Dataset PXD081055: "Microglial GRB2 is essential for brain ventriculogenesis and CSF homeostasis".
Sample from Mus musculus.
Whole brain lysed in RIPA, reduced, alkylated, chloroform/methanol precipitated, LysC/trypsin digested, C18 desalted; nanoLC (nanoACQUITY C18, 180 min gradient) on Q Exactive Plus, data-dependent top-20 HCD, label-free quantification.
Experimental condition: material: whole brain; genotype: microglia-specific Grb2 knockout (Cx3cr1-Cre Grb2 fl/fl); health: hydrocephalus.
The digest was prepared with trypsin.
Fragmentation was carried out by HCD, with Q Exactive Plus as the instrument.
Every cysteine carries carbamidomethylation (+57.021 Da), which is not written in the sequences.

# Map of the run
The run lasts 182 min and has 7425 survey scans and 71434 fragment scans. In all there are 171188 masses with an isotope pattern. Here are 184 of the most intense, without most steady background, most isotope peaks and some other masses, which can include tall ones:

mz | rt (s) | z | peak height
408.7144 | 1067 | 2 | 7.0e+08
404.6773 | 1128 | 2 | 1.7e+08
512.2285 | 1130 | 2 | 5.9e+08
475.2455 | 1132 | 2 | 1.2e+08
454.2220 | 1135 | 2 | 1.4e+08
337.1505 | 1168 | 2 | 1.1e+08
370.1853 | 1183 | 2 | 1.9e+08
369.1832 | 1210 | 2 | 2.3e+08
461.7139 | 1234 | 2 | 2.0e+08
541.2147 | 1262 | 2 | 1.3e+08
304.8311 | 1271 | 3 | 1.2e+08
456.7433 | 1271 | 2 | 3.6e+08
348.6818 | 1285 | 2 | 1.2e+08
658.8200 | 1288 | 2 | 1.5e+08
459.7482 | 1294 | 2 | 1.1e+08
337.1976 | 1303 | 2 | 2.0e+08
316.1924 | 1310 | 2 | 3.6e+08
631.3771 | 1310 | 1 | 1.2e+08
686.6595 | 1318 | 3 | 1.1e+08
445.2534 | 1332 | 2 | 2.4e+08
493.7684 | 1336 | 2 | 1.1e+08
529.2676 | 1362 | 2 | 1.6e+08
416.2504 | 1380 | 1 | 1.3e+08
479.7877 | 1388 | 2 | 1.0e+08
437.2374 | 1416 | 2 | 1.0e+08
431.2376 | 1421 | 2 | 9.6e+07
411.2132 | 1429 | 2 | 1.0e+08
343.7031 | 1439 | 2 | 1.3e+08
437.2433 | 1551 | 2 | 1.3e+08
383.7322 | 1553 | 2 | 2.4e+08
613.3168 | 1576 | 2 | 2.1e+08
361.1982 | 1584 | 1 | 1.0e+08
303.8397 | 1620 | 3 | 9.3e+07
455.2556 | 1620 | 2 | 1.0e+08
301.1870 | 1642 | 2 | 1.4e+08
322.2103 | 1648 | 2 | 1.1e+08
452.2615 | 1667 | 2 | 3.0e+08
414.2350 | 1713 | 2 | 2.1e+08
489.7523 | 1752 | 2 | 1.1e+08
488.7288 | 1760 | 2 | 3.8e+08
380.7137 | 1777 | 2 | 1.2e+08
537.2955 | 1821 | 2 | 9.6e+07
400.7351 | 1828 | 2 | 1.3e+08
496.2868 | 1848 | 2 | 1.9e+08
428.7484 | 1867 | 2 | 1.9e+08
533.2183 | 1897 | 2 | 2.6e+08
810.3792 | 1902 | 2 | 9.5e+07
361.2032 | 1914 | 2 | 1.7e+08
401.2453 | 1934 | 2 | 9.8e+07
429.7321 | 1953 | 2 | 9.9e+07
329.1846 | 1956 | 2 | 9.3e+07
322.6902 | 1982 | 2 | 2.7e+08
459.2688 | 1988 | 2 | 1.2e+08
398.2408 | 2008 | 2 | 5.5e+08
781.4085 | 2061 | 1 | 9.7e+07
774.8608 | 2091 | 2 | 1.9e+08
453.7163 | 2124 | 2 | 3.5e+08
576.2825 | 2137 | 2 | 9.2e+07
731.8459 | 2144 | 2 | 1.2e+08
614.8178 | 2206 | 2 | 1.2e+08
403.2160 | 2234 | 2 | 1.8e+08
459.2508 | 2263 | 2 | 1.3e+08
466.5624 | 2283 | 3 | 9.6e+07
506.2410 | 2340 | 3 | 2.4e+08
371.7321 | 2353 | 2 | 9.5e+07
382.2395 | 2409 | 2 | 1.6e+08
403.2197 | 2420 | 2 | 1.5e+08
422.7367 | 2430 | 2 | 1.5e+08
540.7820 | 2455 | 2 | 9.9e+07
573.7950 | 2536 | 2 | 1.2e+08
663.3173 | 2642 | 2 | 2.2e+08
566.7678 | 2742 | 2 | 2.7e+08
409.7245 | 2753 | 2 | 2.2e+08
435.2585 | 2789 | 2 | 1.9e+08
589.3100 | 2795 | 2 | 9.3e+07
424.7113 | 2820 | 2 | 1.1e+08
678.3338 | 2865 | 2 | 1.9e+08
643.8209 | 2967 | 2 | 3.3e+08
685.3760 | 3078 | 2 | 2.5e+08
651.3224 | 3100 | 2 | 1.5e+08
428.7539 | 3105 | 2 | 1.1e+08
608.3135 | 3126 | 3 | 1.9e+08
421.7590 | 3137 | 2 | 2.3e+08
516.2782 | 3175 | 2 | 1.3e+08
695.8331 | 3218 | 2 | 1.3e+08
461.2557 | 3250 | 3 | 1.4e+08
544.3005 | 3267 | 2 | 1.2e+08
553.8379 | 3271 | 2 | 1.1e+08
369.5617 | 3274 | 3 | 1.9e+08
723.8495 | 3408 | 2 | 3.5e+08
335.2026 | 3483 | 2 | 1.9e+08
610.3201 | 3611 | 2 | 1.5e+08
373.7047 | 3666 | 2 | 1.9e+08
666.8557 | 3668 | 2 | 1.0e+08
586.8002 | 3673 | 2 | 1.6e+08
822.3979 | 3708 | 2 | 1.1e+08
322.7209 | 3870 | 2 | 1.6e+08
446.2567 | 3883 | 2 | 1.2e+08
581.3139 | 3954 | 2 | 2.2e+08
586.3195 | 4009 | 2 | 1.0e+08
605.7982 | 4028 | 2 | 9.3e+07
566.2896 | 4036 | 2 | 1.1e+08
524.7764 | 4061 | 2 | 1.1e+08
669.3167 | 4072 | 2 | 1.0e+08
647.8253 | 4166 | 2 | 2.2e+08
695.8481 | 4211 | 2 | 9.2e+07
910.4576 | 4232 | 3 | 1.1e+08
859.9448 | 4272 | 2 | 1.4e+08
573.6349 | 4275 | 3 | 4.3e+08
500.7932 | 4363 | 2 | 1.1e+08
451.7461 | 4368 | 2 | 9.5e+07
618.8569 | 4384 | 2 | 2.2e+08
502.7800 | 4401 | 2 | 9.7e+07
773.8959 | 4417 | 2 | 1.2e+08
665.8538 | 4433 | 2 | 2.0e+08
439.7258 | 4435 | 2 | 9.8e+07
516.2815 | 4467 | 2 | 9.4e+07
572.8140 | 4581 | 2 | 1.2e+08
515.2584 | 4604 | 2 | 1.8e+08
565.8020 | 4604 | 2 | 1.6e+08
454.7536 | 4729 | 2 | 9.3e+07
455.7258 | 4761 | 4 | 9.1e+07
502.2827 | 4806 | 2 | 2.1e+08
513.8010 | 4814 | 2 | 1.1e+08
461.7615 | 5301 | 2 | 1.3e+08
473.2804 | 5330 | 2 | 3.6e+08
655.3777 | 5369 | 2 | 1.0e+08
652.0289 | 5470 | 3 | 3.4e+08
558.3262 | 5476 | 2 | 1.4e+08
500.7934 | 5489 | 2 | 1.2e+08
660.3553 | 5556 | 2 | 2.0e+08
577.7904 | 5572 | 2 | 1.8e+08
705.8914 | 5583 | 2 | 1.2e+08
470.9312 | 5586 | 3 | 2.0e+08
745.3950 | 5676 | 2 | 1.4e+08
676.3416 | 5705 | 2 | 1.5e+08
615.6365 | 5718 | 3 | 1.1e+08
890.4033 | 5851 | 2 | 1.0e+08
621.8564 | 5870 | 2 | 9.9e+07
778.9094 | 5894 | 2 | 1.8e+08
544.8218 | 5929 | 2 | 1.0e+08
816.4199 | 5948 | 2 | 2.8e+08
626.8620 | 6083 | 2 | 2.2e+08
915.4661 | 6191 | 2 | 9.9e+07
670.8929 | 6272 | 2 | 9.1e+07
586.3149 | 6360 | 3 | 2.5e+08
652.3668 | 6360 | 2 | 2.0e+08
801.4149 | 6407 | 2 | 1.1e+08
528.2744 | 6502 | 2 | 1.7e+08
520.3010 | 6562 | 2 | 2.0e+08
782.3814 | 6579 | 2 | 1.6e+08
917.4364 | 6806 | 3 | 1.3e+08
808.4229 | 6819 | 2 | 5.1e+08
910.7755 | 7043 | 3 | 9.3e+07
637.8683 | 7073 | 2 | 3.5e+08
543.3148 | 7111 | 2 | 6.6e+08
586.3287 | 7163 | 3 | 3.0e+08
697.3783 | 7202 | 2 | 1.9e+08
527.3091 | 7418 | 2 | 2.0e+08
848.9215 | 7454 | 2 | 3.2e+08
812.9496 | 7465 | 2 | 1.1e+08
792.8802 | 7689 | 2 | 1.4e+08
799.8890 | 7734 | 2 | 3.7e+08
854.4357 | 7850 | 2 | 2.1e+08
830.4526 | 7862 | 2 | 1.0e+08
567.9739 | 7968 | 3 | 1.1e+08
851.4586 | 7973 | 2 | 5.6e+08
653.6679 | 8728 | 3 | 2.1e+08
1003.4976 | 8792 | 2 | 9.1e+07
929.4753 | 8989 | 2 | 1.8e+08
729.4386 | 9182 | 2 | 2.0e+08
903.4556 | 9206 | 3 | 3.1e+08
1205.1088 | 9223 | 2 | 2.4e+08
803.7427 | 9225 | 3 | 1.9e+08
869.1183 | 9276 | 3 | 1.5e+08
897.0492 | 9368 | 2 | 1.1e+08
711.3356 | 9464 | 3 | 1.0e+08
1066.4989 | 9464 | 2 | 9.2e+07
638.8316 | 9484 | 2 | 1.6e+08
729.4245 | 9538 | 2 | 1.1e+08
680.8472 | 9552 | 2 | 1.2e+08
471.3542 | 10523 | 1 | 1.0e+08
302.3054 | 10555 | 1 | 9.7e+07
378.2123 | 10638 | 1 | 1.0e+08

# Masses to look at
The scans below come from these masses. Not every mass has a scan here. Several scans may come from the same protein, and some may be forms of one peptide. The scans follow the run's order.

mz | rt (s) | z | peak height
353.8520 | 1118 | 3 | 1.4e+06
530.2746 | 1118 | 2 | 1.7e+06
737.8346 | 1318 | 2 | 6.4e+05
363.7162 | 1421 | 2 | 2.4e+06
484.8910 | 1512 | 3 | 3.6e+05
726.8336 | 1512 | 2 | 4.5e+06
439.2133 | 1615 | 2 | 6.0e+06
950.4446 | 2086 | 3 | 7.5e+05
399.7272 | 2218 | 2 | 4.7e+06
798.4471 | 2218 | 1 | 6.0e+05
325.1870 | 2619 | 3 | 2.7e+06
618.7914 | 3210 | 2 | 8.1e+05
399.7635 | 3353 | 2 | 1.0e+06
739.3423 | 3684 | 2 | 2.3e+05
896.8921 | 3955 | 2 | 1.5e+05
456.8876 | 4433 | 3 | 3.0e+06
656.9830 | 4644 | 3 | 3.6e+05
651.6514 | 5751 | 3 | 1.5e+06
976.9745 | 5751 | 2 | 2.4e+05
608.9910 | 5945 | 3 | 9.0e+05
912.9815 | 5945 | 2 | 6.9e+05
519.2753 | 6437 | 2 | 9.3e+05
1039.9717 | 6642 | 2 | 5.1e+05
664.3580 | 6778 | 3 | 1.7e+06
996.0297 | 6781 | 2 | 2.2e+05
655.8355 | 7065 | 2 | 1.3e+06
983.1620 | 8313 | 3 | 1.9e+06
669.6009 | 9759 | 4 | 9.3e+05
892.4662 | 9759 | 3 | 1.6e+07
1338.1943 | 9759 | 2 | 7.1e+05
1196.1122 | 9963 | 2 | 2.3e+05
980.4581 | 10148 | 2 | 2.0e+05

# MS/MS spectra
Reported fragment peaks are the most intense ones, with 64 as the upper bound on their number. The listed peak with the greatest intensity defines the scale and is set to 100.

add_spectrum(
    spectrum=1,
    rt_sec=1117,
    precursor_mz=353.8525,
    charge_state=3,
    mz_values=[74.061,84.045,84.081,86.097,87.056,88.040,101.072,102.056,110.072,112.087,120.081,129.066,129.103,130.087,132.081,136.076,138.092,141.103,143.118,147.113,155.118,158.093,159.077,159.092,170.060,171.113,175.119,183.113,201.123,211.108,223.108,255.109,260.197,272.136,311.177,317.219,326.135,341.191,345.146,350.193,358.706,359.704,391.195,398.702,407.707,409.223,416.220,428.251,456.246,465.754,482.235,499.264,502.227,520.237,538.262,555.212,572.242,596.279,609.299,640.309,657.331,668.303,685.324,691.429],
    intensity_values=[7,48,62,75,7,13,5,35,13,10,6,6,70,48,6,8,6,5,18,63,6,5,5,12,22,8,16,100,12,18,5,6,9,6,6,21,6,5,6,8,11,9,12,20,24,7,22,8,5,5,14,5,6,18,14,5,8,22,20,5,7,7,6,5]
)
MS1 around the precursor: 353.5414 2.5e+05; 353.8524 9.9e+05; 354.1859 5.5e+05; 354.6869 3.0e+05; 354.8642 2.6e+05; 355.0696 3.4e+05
Fragment matches:
147.113 y1
74.061 y1 2+
260.197 y2
317.219 y3
358.706 y6 2+
416.220 y7 2+
465.754 y8 2+
129.103 y1-H2O
130.087 y1-NH3
428.251 y4-H2O
350.193 y6-NH3 2+
407.707 y7-NH3 2+
211.108 b2-H2O
326.135 b3-H2O
482.235 b4-H2O
596.279 b5-H2O
102.056 a1
201.123 a2
84.045 Imm-E-H2O
84.081 Imm-K-NH3
86.097 Imm-L/I
87.056 Imm-N
88.040 Imm-D
112.087 Imm-R-NH3
Sequences that fit:
* EVDRNEGLK (confidence 0.99)

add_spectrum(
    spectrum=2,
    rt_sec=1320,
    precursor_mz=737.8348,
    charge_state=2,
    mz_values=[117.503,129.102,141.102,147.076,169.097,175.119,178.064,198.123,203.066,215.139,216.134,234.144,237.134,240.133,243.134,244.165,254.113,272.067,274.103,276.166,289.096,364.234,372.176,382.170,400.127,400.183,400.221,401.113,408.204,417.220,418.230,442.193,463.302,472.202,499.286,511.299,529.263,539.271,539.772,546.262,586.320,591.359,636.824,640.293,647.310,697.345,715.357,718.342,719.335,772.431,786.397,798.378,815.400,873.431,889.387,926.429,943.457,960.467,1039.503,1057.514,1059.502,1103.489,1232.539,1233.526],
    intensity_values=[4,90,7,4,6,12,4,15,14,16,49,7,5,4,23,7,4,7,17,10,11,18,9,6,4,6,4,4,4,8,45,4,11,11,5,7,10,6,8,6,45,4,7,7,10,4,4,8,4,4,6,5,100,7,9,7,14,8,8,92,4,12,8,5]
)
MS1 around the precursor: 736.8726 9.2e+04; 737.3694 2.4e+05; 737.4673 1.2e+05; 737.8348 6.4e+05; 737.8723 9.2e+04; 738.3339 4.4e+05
Fragment matches:
175.119 y1
417.220 y3
546.262 y4
647.310 y5
718.342 y6
815.400 y7
408.204 y7 2+
943.457 y8
1103.489 y9
1232.539 y10
243.134 b2
372.176 b3
798.378 y7-NH3
926.429 y8-NH3
215.139 a2
Sequences that fit:
* LEECQPATENQR (confidence 0.99)

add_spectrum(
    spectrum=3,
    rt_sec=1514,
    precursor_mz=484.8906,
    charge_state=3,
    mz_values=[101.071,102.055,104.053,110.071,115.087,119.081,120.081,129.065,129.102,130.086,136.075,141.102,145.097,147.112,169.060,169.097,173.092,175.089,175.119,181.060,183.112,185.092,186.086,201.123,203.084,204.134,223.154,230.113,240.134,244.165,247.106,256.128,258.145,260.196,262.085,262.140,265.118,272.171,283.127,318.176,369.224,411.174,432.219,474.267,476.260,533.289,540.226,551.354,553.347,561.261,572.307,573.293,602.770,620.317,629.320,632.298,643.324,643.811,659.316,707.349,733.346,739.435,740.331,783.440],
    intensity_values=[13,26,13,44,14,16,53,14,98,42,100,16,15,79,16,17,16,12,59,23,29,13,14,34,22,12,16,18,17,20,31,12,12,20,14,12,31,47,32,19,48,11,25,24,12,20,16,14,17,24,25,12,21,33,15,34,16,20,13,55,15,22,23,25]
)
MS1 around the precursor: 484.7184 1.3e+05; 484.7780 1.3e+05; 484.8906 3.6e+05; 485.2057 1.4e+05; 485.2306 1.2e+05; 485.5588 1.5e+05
Fragment matches:
147.112 y1
204.134 y2
318.176 y4
432.219 y5
561.261 y6
632.298 y7
733.346 y8
129.102 y1-H2O
130.086 y1-NH3
102.055 a1
265.118 a2
240.134 int PAA
256.128 int SPA
136.075 Imm-Y
Sequences that fit:
* EYSPAATTAENGGGK (confidence 0.99)

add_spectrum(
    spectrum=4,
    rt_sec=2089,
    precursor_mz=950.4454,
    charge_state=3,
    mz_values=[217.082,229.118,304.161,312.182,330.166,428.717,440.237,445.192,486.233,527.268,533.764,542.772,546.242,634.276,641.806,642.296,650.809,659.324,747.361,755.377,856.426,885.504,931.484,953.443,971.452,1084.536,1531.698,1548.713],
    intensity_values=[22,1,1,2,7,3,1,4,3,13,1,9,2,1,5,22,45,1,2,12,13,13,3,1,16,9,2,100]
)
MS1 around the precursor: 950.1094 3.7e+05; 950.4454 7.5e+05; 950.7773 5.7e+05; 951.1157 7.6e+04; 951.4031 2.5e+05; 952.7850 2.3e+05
Fragment matches: none
Sequences that fit: unassigned

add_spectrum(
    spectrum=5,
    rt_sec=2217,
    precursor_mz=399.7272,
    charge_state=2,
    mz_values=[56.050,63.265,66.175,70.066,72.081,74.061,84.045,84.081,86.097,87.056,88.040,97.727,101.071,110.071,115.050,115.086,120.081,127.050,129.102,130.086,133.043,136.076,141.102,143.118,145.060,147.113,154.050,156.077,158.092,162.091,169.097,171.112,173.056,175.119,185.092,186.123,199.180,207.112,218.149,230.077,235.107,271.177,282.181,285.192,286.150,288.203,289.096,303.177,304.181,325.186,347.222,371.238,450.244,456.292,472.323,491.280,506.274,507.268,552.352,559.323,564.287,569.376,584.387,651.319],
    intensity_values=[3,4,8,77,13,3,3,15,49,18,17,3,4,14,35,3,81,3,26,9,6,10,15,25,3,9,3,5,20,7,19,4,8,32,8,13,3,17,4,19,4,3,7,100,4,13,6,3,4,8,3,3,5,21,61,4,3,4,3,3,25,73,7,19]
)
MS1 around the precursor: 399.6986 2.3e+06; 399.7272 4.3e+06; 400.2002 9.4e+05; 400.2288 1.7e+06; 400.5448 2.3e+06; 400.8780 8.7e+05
Fragment matches:
175.119 y1
288.203 y2
472.323 y4
569.376 y5
285.192 y5 2+
115.050 b2
230.077 b3
158.092 y1-NH3
271.177 y2-NH3
552.352 y5-NH3
87.056 a2
141.102 int PA-CO
145.060 int GD-CO
169.097 int PA
173.056 int GD
282.181 int PAL
70.066 Imm-P
86.097 Imm-L/I
88.040 Imm-D
Sequences that fit:
* GGDPALIR (confidence 0.99)
Another precursor seems to contribute: FSGGFGAR/2 at m/z 399.70, with b2 235.107, y3 303.177, y4 450.244, y5 507.268, y6 564.287, y7 651.319

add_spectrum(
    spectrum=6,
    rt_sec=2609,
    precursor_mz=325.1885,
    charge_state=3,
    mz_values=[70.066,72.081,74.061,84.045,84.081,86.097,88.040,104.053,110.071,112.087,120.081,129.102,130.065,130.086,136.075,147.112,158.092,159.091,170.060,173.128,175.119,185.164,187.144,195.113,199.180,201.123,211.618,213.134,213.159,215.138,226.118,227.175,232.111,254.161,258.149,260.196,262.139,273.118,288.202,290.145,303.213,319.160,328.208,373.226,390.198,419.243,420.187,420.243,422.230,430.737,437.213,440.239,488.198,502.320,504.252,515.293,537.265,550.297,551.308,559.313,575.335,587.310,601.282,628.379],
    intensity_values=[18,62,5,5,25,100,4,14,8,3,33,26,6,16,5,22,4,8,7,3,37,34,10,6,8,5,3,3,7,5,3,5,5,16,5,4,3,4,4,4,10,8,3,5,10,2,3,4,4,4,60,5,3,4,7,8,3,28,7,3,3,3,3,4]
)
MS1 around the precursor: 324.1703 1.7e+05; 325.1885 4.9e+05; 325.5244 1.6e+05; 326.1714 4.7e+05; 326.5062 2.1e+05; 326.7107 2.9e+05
Fragment matches:
147.112 y1
74.061 y1 2+
260.196 y2
187.144 y3 2+
502.320 y4
373.226 y6 2+
430.737 y7 2+
601.282 b5
129.102 y1-H2O
130.086 y1-NH3
422.230 y7-NH3 2+
201.123 a2
488.198 int DKDE
84.045 Imm-E-H2O
84.081 Imm-K-NH3
86.097 Imm-L/I
88.040 Imm-D
Sequences that fit:
* LDKDEIIK (confidence 0.60)
* LDDKELLK (confidence 0.10)
Another precursor seems to contribute: RPWFAGDK/3 at m/z 326.17, with b2 254.161, y2 262.139, y3 319.160, y4 390.198, b3 440.239, y5 537.265, b4 587.310

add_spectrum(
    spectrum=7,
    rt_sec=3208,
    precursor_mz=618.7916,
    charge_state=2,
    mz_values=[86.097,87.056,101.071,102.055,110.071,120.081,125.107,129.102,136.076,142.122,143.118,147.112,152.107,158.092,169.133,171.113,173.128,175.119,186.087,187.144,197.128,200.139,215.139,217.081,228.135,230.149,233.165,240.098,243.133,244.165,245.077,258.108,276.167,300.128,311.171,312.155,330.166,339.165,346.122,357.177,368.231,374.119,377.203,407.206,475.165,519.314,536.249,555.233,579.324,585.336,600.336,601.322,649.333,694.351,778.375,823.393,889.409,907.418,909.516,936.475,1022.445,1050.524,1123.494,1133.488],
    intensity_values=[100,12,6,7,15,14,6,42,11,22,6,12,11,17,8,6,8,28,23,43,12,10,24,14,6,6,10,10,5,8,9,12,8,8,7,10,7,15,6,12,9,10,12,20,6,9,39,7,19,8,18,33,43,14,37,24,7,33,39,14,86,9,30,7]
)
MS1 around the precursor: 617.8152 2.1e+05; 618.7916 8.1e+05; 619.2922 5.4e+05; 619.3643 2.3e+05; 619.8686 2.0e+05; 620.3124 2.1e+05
Fragment matches:
175.119 y1
276.167 y2
407.206 y3
536.249 y4
649.333 y5
778.375 y6
907.418 y7
1022.445 y8
1123.494 y9
215.139 b2
330.166 b3
158.092 y1-NH3
889.409 y7-H2O
197.128 b2-H2O
312.155 b3-H2O
187.144 a2
217.081 int TD
243.133 int EI
245.077 int DE
346.122 int TDE
374.119 int DEE
475.165 int TDEE
86.097 Imm-L/I
102.055 Imm-E
Sequences that fit:
* LTDEEIEMTR (confidence 0.99)

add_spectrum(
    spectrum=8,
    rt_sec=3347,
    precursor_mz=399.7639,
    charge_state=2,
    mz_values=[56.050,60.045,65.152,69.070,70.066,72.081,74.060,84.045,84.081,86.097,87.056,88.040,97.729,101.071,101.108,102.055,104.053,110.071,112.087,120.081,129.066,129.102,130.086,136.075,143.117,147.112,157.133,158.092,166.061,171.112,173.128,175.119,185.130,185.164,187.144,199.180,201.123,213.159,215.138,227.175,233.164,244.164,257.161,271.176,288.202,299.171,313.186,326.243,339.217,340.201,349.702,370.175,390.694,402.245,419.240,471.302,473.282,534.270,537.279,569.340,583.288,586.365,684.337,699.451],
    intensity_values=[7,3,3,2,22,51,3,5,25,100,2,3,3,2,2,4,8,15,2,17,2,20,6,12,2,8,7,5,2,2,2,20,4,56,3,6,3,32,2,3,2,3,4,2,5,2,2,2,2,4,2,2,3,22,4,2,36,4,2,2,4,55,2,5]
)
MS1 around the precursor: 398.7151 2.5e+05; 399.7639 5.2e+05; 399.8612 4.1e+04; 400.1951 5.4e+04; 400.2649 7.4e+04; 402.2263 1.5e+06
Fragment matches:
175.119 y1
402.245 y4
473.282 y5
586.365 y6
699.451 y7
213.159 b2
326.243 b3
158.092 y1-NH3
257.161 y2-NH3
569.340 y6-NH3
185.164 a2
101.071 int AG-CO
129.066 int AG
143.117 int AV-CO
157.133 int LA-CO
171.112 int AV
185.130 int LA
199.180 int LL-CO
227.175 int LL
299.171 int AGAV
313.186 int LAGA
72.081 Imm-V
86.097 Imm-L/I
112.087 Imm-R-NH3
Sequences that fit:
* VLLAGAVR (confidence 0.99)

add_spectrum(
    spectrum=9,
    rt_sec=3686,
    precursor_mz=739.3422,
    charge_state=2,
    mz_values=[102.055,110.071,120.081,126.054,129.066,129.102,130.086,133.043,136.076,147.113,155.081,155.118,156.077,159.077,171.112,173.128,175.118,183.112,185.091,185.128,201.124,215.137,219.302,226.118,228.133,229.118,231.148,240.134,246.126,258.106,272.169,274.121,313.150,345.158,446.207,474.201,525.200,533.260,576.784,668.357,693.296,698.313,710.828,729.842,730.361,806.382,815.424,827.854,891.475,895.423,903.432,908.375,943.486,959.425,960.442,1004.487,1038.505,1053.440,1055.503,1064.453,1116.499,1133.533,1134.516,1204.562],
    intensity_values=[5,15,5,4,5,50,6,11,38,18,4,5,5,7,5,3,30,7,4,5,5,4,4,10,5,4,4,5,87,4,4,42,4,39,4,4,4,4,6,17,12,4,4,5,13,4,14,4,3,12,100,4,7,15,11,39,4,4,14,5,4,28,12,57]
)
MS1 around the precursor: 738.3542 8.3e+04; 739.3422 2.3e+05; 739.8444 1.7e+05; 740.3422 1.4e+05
Fragment matches:
175.118 y1
533.260 y5
693.296 y6
806.382 y7
903.432 y8
1004.487 y9
1133.533 y10
1204.562 y11
274.121 b2
345.158 b3
474.201 b4
1116.499 y10-NH3
133.043 a1
246.126 a2
446.207 a4
129.066 int GA
185.128 int LA
102.055 Imm-E
Sequences that fit:
* CLAETPLCGATER (confidence 0.99)

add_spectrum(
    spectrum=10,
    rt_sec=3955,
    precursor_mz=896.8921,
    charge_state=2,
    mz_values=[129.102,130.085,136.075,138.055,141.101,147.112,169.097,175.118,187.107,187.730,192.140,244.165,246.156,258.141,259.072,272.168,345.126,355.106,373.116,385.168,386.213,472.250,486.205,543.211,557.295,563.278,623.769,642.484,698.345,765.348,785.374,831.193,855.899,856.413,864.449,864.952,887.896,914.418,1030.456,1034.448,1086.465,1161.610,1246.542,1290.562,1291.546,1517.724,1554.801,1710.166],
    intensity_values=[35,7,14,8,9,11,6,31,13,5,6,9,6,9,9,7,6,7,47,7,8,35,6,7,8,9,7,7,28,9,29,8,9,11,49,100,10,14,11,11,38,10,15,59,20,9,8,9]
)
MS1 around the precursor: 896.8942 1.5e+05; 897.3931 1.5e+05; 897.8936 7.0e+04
Fragment matches:
175.118 y1
246.156 y2
472.250 y4
698.345 y6
785.374 y7
914.418 y8
1086.465 y10
1290.562 y12
259.072 b2-NH3
373.116 b3-NH3
486.205 b4-NH3
887.896 p-H2O 2+
Sequences that fit:
* QM[Oxidation]NLGFGDESPEPEAR (confidence 0.99)

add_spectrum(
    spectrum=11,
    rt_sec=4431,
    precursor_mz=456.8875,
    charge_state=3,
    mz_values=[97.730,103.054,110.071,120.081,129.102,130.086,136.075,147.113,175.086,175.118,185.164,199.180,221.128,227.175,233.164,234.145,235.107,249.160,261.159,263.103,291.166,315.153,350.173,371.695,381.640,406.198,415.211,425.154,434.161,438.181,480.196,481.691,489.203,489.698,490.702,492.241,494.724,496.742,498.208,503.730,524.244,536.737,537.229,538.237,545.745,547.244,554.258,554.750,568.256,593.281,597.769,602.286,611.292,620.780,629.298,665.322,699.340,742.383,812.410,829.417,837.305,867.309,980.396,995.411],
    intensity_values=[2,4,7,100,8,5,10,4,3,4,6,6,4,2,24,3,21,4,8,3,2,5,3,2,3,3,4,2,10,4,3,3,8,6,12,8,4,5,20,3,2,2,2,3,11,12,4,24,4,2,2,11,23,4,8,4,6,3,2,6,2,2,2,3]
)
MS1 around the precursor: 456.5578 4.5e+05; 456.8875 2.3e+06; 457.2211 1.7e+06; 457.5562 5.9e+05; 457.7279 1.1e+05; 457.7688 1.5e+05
Fragment matches:
147.113 y1
234.145 y2
995.411 y9
498.208 y9 2+
554.750 y10 2+
611.292 y11 2+
261.159 b2
129.102 y1-H2O
130.086 y1-NH3
489.203 y9-H2O 2+
489.698 y9-NH3 2+
545.745 y10-H2O 2+
602.286 y11-H2O 2+
233.164 a2
199.180 int LI-CO
227.175 int LI
120.081 Imm-F
Sequences that fit:
* FLIPNASQPESK and a calcium ion in place of two protons (+37.947 Da), position not fixed by the fragments (confidence 0.40)

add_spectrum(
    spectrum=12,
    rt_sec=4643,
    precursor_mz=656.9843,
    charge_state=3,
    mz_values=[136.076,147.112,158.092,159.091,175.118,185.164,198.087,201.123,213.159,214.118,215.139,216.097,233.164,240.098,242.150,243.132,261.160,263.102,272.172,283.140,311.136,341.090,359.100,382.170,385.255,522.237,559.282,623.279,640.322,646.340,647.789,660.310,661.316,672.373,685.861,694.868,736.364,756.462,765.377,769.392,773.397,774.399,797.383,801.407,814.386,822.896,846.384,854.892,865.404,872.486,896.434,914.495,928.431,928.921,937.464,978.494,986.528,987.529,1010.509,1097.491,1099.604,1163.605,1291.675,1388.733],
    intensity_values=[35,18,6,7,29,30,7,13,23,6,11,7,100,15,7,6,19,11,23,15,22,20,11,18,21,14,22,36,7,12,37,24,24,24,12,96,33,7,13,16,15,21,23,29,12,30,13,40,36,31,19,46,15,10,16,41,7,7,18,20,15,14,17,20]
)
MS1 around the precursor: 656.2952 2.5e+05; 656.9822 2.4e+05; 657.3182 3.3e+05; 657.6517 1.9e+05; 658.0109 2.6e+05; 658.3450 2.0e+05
Fragment matches:
175.118 y1
522.237 y4
623.279 y5
736.364 y6
865.404 y7
978.494 y8
1163.605 y10
797.383 y14 2+
854.892 y15 2+
928.431 y16 2+
261.160 b2
158.092 y1-NH3
559.282 y5-CH4SO
801.407 y7-CH4SO
914.495 y8-CH4SO
1099.604 y10-CH4SO
765.377 y14-CH4SO 2+
822.896 y15-CH4SO 2+
846.384 y15-NH3 2+
233.164 a2
Sequences that fit:
* LFDSNNDGKLELTEM[Oxidation]AR (confidence 0.99)

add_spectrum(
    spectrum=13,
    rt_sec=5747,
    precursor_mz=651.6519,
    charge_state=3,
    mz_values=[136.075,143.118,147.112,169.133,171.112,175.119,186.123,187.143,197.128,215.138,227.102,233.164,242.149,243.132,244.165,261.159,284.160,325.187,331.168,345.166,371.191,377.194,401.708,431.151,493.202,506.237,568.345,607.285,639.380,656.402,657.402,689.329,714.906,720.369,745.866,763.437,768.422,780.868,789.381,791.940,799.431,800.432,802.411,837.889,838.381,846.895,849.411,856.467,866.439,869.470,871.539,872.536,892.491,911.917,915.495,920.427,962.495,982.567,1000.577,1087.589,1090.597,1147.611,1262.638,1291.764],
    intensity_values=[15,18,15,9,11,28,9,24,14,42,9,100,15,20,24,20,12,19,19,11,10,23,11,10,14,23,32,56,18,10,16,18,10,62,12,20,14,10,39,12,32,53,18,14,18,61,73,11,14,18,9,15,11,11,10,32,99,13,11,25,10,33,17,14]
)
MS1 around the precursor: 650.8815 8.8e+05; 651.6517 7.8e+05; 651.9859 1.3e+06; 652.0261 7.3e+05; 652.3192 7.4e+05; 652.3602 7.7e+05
Compared with scan 12, this peptide measures about 16.00 Da lighter. Shared peaks include scan 12's b2 and y1. Moved by the same mass: that scan's y4 to 506.237, y5 to 607.285, y6 to 720.369, y7 to 849.411, y8 to 962.495.
Fragment matches:
175.119 y1
377.194 y3
506.237 y4
607.285 y5
720.369 y6
849.411 y7
962.495 y8
1090.597 y9
1147.611 y10
1262.638 y11
745.866 y13 2+
789.381 y14 2+
846.895 y15 2+
920.427 y16 2+
261.159 b2
780.868 y14-NH3 2+
837.889 y15-H2O 2+
838.381 y15-NH3 2+
911.917 y16-NH3 2+
233.164 a2
186.123 int GK
187.143 int LT-CO
197.128 int LT-H2O
215.138 int LT
243.132 int LE
431.151 int DSNN
Sequences that fit:
* LFDSNNDGKLELTEMAR (confidence 0.99)

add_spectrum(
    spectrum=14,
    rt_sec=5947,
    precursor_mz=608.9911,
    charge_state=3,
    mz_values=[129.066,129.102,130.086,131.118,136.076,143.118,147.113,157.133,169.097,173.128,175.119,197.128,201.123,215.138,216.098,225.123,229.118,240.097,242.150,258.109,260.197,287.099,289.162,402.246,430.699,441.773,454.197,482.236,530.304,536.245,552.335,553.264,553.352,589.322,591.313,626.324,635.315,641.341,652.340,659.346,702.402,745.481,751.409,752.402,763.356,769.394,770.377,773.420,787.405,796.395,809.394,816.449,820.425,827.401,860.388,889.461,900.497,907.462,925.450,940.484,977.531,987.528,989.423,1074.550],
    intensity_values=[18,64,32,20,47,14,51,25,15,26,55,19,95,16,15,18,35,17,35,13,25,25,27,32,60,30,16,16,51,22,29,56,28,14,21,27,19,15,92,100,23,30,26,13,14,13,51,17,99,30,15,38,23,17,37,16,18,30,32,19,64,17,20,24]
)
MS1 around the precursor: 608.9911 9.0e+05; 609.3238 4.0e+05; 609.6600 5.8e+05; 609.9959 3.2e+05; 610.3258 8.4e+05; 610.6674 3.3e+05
Fragment matches:
175.119 y1
289.162 y2
402.246 y3
530.304 y4
659.346 y5
787.405 y6
900.497 y7
987.528 y8
1074.550 y9
197.128 b2
482.236 b5
652.340 b7
751.409 b8
641.341 y5-H2O
769.394 y6-H2O
770.377 y6-NH3
536.245 b6-NH3
635.315 b7-NH3
820.425 b9-H2O
907.462 b10-H2O
Sequences that fit:
* VPGNNAVVSSLQEQLNR (confidence 0.99)

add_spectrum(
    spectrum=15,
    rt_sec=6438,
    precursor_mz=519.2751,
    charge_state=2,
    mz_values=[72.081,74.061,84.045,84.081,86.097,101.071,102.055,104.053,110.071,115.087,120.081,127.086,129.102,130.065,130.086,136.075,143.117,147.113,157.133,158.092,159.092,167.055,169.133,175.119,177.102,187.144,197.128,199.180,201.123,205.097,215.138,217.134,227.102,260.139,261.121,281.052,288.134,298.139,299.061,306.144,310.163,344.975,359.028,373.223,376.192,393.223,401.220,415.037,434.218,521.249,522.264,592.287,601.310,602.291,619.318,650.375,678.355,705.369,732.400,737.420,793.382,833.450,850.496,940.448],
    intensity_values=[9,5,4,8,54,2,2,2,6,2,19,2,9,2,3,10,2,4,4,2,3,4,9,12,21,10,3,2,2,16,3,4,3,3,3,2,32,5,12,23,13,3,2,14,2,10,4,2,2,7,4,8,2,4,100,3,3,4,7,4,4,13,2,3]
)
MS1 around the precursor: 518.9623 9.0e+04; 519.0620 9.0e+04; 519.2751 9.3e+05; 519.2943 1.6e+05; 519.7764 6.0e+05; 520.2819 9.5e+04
Fragment matches:
175.119 y1
393.223 y3
522.264 y4
619.318 y5
310.163 y5 2+
732.400 y6
833.450 y7
205.097 b2
306.144 b3
158.092 y1-NH3
601.310 y5-H2O
602.291 y5-NH3
288.134 b3-H2O
401.220 b4-H2O
177.102 a2
187.144 int TI-CO
197.128 int TI-H2O
215.138 int TI
227.102 int PE
298.139 int PEA
74.061 Imm-T
84.045 Imm-E-H2O
86.097 Imm-L/I
102.055 Imm-E
120.081 Imm-F
Sequences that fit:
* GFTIPEAFR (confidence 0.99)

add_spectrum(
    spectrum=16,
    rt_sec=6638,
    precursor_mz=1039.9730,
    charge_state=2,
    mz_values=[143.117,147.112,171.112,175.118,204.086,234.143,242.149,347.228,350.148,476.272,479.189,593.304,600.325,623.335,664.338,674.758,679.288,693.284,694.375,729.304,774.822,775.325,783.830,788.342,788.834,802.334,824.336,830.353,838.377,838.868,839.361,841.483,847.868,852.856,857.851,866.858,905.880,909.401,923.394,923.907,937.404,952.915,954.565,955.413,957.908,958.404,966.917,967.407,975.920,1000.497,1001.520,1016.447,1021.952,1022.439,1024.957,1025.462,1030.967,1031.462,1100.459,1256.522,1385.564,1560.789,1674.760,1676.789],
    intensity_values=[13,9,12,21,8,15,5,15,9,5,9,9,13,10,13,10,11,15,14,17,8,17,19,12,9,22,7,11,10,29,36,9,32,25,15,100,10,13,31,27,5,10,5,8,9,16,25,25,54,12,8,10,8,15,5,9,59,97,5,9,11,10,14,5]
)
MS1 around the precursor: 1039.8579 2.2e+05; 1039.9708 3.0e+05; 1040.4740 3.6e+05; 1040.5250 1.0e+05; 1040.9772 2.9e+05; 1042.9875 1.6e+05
Fragment matches: none
Sequences that fit: no reliable match

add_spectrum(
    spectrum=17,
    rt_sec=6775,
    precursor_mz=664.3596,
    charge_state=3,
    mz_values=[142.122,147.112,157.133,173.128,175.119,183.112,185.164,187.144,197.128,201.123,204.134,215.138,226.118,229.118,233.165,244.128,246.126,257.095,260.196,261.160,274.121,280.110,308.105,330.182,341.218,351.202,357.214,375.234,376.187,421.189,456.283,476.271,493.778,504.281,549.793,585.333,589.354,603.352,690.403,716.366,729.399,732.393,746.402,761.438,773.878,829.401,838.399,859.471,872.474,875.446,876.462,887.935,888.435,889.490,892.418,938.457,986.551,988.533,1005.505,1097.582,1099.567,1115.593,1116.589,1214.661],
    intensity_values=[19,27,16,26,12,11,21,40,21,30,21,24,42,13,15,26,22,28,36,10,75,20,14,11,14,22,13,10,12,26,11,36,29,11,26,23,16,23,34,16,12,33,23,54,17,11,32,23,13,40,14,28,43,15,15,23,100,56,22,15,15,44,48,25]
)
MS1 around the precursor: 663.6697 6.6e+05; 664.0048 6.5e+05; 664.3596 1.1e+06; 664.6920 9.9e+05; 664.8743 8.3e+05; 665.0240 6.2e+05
Fragment matches:
147.112 y1
260.196 y2
476.271 y4
589.354 y5
690.403 y6
761.438 y7
889.490 y8
986.551 y9
493.778 y9 2+
1115.593 y10
1214.661 y11
729.399 y13 2+
859.471 y15 2+
274.121 b2
421.189 b3
876.462 b7
1005.505 b8
872.474 y8-NH3
1097.582 y10-H2O
246.126 a2
173.128 int IS-CO
183.112 int IS-H2O
187.144 int TI-CO
197.128 int TI-H2O
201.123 int IS
215.138 int TI
226.118 int PQ
229.118 int LD
233.165 int FL-CO
244.128 int DK
261.160 int FL
280.110 int CF-CO
308.105 int CF
357.214 int LDK
376.187 int FLD
456.283 int LDKV
504.281 int FLDK
Sequences that fit:
* LCFLDKVEPQATISEIK (confidence 0.90)
Another precursor seems to contribute: VLQLEEELSLR/2 at m/z 664.88, with y1 175.119, b3 341.218, y3 375.234, y6 746.402, y7 875.446, y8 988.533, y9 1116.589

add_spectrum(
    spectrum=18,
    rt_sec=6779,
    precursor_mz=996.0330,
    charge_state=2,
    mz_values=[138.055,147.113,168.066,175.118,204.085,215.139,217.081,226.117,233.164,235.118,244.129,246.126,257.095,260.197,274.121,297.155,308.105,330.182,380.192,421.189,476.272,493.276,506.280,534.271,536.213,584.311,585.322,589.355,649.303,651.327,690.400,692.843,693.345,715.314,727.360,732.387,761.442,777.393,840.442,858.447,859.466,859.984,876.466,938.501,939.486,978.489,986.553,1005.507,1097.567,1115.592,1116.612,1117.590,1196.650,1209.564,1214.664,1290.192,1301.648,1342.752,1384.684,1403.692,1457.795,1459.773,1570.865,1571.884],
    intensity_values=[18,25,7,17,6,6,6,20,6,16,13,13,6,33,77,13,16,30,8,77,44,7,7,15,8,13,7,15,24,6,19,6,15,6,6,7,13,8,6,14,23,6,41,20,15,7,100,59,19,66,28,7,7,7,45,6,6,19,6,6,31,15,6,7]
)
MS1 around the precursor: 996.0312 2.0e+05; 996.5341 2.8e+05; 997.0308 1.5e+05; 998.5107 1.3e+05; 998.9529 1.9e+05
Same neutral mass as scan 17, in a different charge state and at about the same time. Recurring here: that scan's y4, y5, y6, y7, y9, y10, y11 and y15 2+.
Fragment matches:
147.113 y1
260.197 y2
476.272 y4
589.355 y5
690.400 y6
761.442 y7
986.553 y9
1115.592 y10
1214.664 y11
1342.752 y12
1457.795 y13
1570.865 y14
859.466 y15 2+
939.486 y16 2+
274.121 b2
421.189 b3
534.271 b4
649.303 b5
777.393 b6
876.466 b7
1005.507 b8
1301.648 b11
651.327 b11 2+
1097.567 y10-H2O
1196.650 y11-H2O
858.447 b7-H2O
1384.684 b12-H2O
692.843 b12-H2O 2+
693.345 b12-NH3 2+
246.126 a2
506.280 a4
215.139 int TI
217.081 int SE
226.117 int PQ
244.129 int DK
297.155 int PQA
308.105 int CF
536.213 int CFLD
Sequences that fit:
* LCFLDKVEPQATISEIK (confidence 0.99)

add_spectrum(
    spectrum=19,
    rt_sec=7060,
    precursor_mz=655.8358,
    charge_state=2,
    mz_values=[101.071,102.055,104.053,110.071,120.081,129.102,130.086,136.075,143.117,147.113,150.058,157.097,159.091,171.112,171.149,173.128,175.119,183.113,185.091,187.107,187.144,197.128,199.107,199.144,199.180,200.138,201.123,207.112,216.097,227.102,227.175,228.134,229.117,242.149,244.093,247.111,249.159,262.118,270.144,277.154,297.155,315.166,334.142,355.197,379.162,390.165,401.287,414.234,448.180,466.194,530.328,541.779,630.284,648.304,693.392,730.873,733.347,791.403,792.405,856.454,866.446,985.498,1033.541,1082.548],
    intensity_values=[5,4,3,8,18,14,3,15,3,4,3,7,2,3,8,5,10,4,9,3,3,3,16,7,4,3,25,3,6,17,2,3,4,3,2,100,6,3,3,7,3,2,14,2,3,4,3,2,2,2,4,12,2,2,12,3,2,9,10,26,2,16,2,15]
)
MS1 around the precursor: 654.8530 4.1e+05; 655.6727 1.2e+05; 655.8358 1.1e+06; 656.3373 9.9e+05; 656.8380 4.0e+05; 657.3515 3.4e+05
Fragment matches:
175.119 y1
401.287 y3
530.328 y4
693.392 y5
856.454 y6
985.498 y7
1082.548 y8
541.779 y8 2+
229.117 b2
201.123 a2
390.165 int PEY
102.055 Imm-E
136.075 Imm-Y
Sequences that fit:
* DLPEYYELIR (confidence 0.99)

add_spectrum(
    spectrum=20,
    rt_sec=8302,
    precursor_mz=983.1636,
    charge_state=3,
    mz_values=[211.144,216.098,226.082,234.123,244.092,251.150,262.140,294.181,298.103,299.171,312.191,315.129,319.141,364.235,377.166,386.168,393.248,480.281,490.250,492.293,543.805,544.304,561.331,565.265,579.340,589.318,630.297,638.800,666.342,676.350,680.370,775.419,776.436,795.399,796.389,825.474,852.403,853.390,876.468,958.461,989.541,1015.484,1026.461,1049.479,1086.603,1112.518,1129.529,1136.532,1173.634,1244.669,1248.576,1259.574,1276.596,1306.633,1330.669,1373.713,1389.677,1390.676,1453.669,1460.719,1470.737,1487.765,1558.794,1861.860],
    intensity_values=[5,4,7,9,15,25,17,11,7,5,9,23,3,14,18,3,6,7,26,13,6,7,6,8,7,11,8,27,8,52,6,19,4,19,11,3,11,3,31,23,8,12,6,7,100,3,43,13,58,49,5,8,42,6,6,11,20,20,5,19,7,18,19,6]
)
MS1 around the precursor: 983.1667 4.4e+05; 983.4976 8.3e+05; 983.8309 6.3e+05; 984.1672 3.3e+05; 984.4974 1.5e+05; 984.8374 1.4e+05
Fragment matches:
262.140 y2
377.166 y3
490.250 y4
589.318 y5
676.350 y6
775.419 y7
876.468 y8
989.541 y9
1086.603 y10
543.805 y10 2+
1173.634 y11
1244.669 y12
1373.713 y13
1487.765 y14
1558.794 y15
251.150 b2
364.235 b3
492.293 b4
680.370 b6
795.399 b7
958.461 b8
1015.484 b9
1129.529 b10
565.265 b10 2+
1276.596 b11
638.800 b11 2+
1389.677 b12
1460.719 b13
852.403 b15 2+
1861.860 b17
1470.737 y14-NH3
1259.574 b11-NH3
211.144 int PL
216.098 int QS
226.082 int NE-H2O
244.092 int NE
294.181 int PLT-H2O
299.171 int LAN
312.191 int PLT
315.129 int ANE
319.141 int GNF
386.168 int ANEA
544.304 y10 2+ 13C
1390.676 b12 13C
Sequences that fit:
* LHLQSTDYGNFLANEASPLTVSVIDDK (confidence 0.99)

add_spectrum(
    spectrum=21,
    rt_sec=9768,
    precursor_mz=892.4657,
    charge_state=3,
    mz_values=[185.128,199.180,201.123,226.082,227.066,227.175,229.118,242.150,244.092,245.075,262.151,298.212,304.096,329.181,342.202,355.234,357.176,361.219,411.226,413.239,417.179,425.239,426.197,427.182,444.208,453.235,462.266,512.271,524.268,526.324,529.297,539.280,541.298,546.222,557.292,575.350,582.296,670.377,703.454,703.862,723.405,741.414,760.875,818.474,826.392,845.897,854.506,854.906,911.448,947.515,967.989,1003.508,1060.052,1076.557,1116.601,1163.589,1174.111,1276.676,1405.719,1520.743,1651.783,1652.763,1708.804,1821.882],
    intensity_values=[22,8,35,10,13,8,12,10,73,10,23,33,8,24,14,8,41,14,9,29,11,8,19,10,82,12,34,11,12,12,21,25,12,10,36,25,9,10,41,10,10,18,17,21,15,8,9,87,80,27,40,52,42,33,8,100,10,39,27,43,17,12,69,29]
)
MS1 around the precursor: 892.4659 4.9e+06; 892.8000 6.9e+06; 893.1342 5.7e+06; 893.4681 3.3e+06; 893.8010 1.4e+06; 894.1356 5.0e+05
Fragment matches:
262.151 y2
361.219 y3
462.266 y4
575.350 y5
818.474 y7
947.515 y8
1076.557 y9
1163.589 y10
582.296 y10 2+
1276.676 y11
1405.719 y12
1520.743 y13
760.875 y13 2+
1651.783 y14
826.392 y14 2+
1708.804 y15
854.906 y15 2+
1821.882 y16
911.448 y16 2+
967.989 y17 2+
1003.508 y18 2+
1060.052 y19 2+
1116.601 y20 2+
1174.111 y21 2+
201.123 b2
329.181 b3
444.208 b4
557.292 b5
670.377 b6
741.414 b7
854.506 b8
845.897 y15-H2O 2+
426.197 b4-H2O
427.182 b4-NH3
539.280 b5-H2O
723.405 b7-H2O
529.297 a5
185.128 int IA
199.180 int II-CO
227.066 int DE-H2O
227.175 int II
229.118 int DI
242.150 int LQ
244.092 int QD
245.075 int DE
298.212 int IIA
304.096 int GMD
342.202 int DII
355.234 int AILG
357.176 int LQD
413.239 int DIIA
417.179 int LGMD
Sequences that fit:
* SLQDIIAILGMDELSEEDKLTVSR (confidence 0.99)

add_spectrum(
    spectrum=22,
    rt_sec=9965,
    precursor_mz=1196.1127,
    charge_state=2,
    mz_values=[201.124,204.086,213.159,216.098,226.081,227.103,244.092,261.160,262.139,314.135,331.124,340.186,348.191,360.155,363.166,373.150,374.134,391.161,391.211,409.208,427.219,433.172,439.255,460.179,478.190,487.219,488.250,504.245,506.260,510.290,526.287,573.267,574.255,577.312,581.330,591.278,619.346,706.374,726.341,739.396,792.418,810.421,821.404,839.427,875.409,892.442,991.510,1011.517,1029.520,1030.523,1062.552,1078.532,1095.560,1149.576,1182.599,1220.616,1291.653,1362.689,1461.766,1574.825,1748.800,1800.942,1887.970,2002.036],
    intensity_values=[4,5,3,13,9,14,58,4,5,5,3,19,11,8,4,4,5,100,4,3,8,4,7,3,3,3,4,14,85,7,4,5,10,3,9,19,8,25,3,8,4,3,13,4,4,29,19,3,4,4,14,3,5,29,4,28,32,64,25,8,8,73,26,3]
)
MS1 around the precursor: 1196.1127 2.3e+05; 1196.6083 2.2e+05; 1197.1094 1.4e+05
Fragment matches:
262.139 y2
409.208 y3
506.260 y4
619.346 y5
706.374 y6
821.404 y7
892.442 y8
991.510 y9
1062.552 y10
1149.576 y11
1220.616 y12
1291.653 y13
1362.689 y14
1461.766 y15
1800.942 y18
1887.970 y19
244.092 b2
391.161 b3
504.245 b4
591.278 b5
1029.520 b9
488.250 y4-H2O
875.409 y8-NH3
226.081 b2-H2O
373.150 b3-H2O
374.134 b3-NH3
487.219 b4-NH3
573.267 b5-H2O
574.255 b5-NH3
1011.517 b9-H2O
216.098 a2
363.166 a3
201.124 int LS
213.159 int LV
227.103 int PE
261.160 int FL
314.135 int SPE
340.186 int PEL
348.191 int FLS
360.155 int PFD
427.219 int LSPE
439.255 int PELV
510.290 int PELVA
581.330 int PELVAA
1030.523 b9 13C
Sequences that fit:
* NEFLSPELVAAASAVADSLPFDK (confidence 0.99)

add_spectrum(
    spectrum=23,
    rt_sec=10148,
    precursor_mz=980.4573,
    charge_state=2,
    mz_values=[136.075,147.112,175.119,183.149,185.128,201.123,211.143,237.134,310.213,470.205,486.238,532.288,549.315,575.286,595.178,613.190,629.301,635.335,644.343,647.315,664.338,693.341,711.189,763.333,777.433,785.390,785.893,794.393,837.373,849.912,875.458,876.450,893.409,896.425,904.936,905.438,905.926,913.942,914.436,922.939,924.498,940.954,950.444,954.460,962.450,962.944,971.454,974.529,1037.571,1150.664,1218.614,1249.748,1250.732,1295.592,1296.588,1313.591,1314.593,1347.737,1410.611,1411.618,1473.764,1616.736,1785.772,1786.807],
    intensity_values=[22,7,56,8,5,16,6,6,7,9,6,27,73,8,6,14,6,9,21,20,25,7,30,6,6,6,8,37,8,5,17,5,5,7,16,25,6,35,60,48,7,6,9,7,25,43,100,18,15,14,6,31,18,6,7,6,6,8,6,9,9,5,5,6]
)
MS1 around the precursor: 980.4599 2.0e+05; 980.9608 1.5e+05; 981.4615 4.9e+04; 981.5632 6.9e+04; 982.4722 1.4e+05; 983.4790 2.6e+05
Fragment matches: none
Sequences that fit: not identified

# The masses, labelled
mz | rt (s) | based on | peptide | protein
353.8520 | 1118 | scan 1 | EVDRNEGLK | Rab18
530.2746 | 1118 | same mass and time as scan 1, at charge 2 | EVDRNEGLK | Rab18
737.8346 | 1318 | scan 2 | LEECQPATENQR | Arhgap23
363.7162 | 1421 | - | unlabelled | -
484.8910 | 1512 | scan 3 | EYSPAATTAENGGGK | Atp1a2
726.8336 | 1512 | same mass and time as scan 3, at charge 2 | EYSPAATTAENGGGK | Atp1a2
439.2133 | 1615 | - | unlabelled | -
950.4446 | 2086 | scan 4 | unlabelled | -
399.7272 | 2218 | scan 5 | GGDPALIR | Sars1
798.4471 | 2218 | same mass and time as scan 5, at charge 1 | GGDPALIR | Sars1
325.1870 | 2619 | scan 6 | LDKDEIIK (uncertain) | -
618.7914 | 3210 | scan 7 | LTDEEIEMTR | Pmpca
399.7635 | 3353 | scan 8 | VLLAGAVR | Mtmr1
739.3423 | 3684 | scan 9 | CLAETPLCGATER | Pdzd8
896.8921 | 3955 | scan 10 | QM[Oxidation]NLGFGDESPEPEAR | Arhgap23
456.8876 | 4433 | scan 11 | FLIPNASQPESK with a calcium ion in place of two protons (+37.947 Da) (unlocalised) (only a guess) | Ywhaz, if the peptide is right
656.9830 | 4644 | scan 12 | LFDSNNDGKLELTEM[Oxidation]AR | Calb1
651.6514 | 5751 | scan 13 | LFDSNNDGKLELTEMAR | Calb1
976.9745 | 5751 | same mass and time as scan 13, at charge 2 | LFDSNNDGKLELTEMAR | Calb1
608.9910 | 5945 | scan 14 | VPGNNAVVSSLQEQLNR | Arhgap23
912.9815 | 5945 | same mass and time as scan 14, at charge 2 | VPGNNAVVSSLQEQLNR | Arhgap23
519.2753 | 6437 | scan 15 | GFTIPEAFR | Clic1
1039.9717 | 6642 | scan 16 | unlabelled | -
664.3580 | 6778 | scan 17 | LCFLDKVEPQATISEIK | Tecr
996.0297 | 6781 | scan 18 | LCFLDKVEPQATISEIK | Tecr
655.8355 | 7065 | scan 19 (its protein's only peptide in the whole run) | DLPEYYELIR | Smarca2 (rests on one peptide)
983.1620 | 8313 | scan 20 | LHLQSTDYGNFLANEASPLTVSVIDDK | Atp6v0d1
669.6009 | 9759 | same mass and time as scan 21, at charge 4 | SLQDIIAILGMDELSEEDKLTVSR | Atp5f1b
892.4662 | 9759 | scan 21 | SLQDIIAILGMDELSEEDKLTVSR | Atp5f1b
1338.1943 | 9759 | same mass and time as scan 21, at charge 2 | SLQDIIAILGMDELSEEDKLTVSR | Atp5f1b
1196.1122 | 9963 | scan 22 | NEFLSPELVAAASAVADSLPFDK | Mrps31
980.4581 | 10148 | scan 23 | unlabelled | -

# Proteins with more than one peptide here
- Scans 2, 10 and 14: 3 peptides of Rho GTPase-activating protein 23 (Arhgap23, Q69ZH9). These scans cover residues 506-521, 903-914 and 939-955 of its 1483 residues.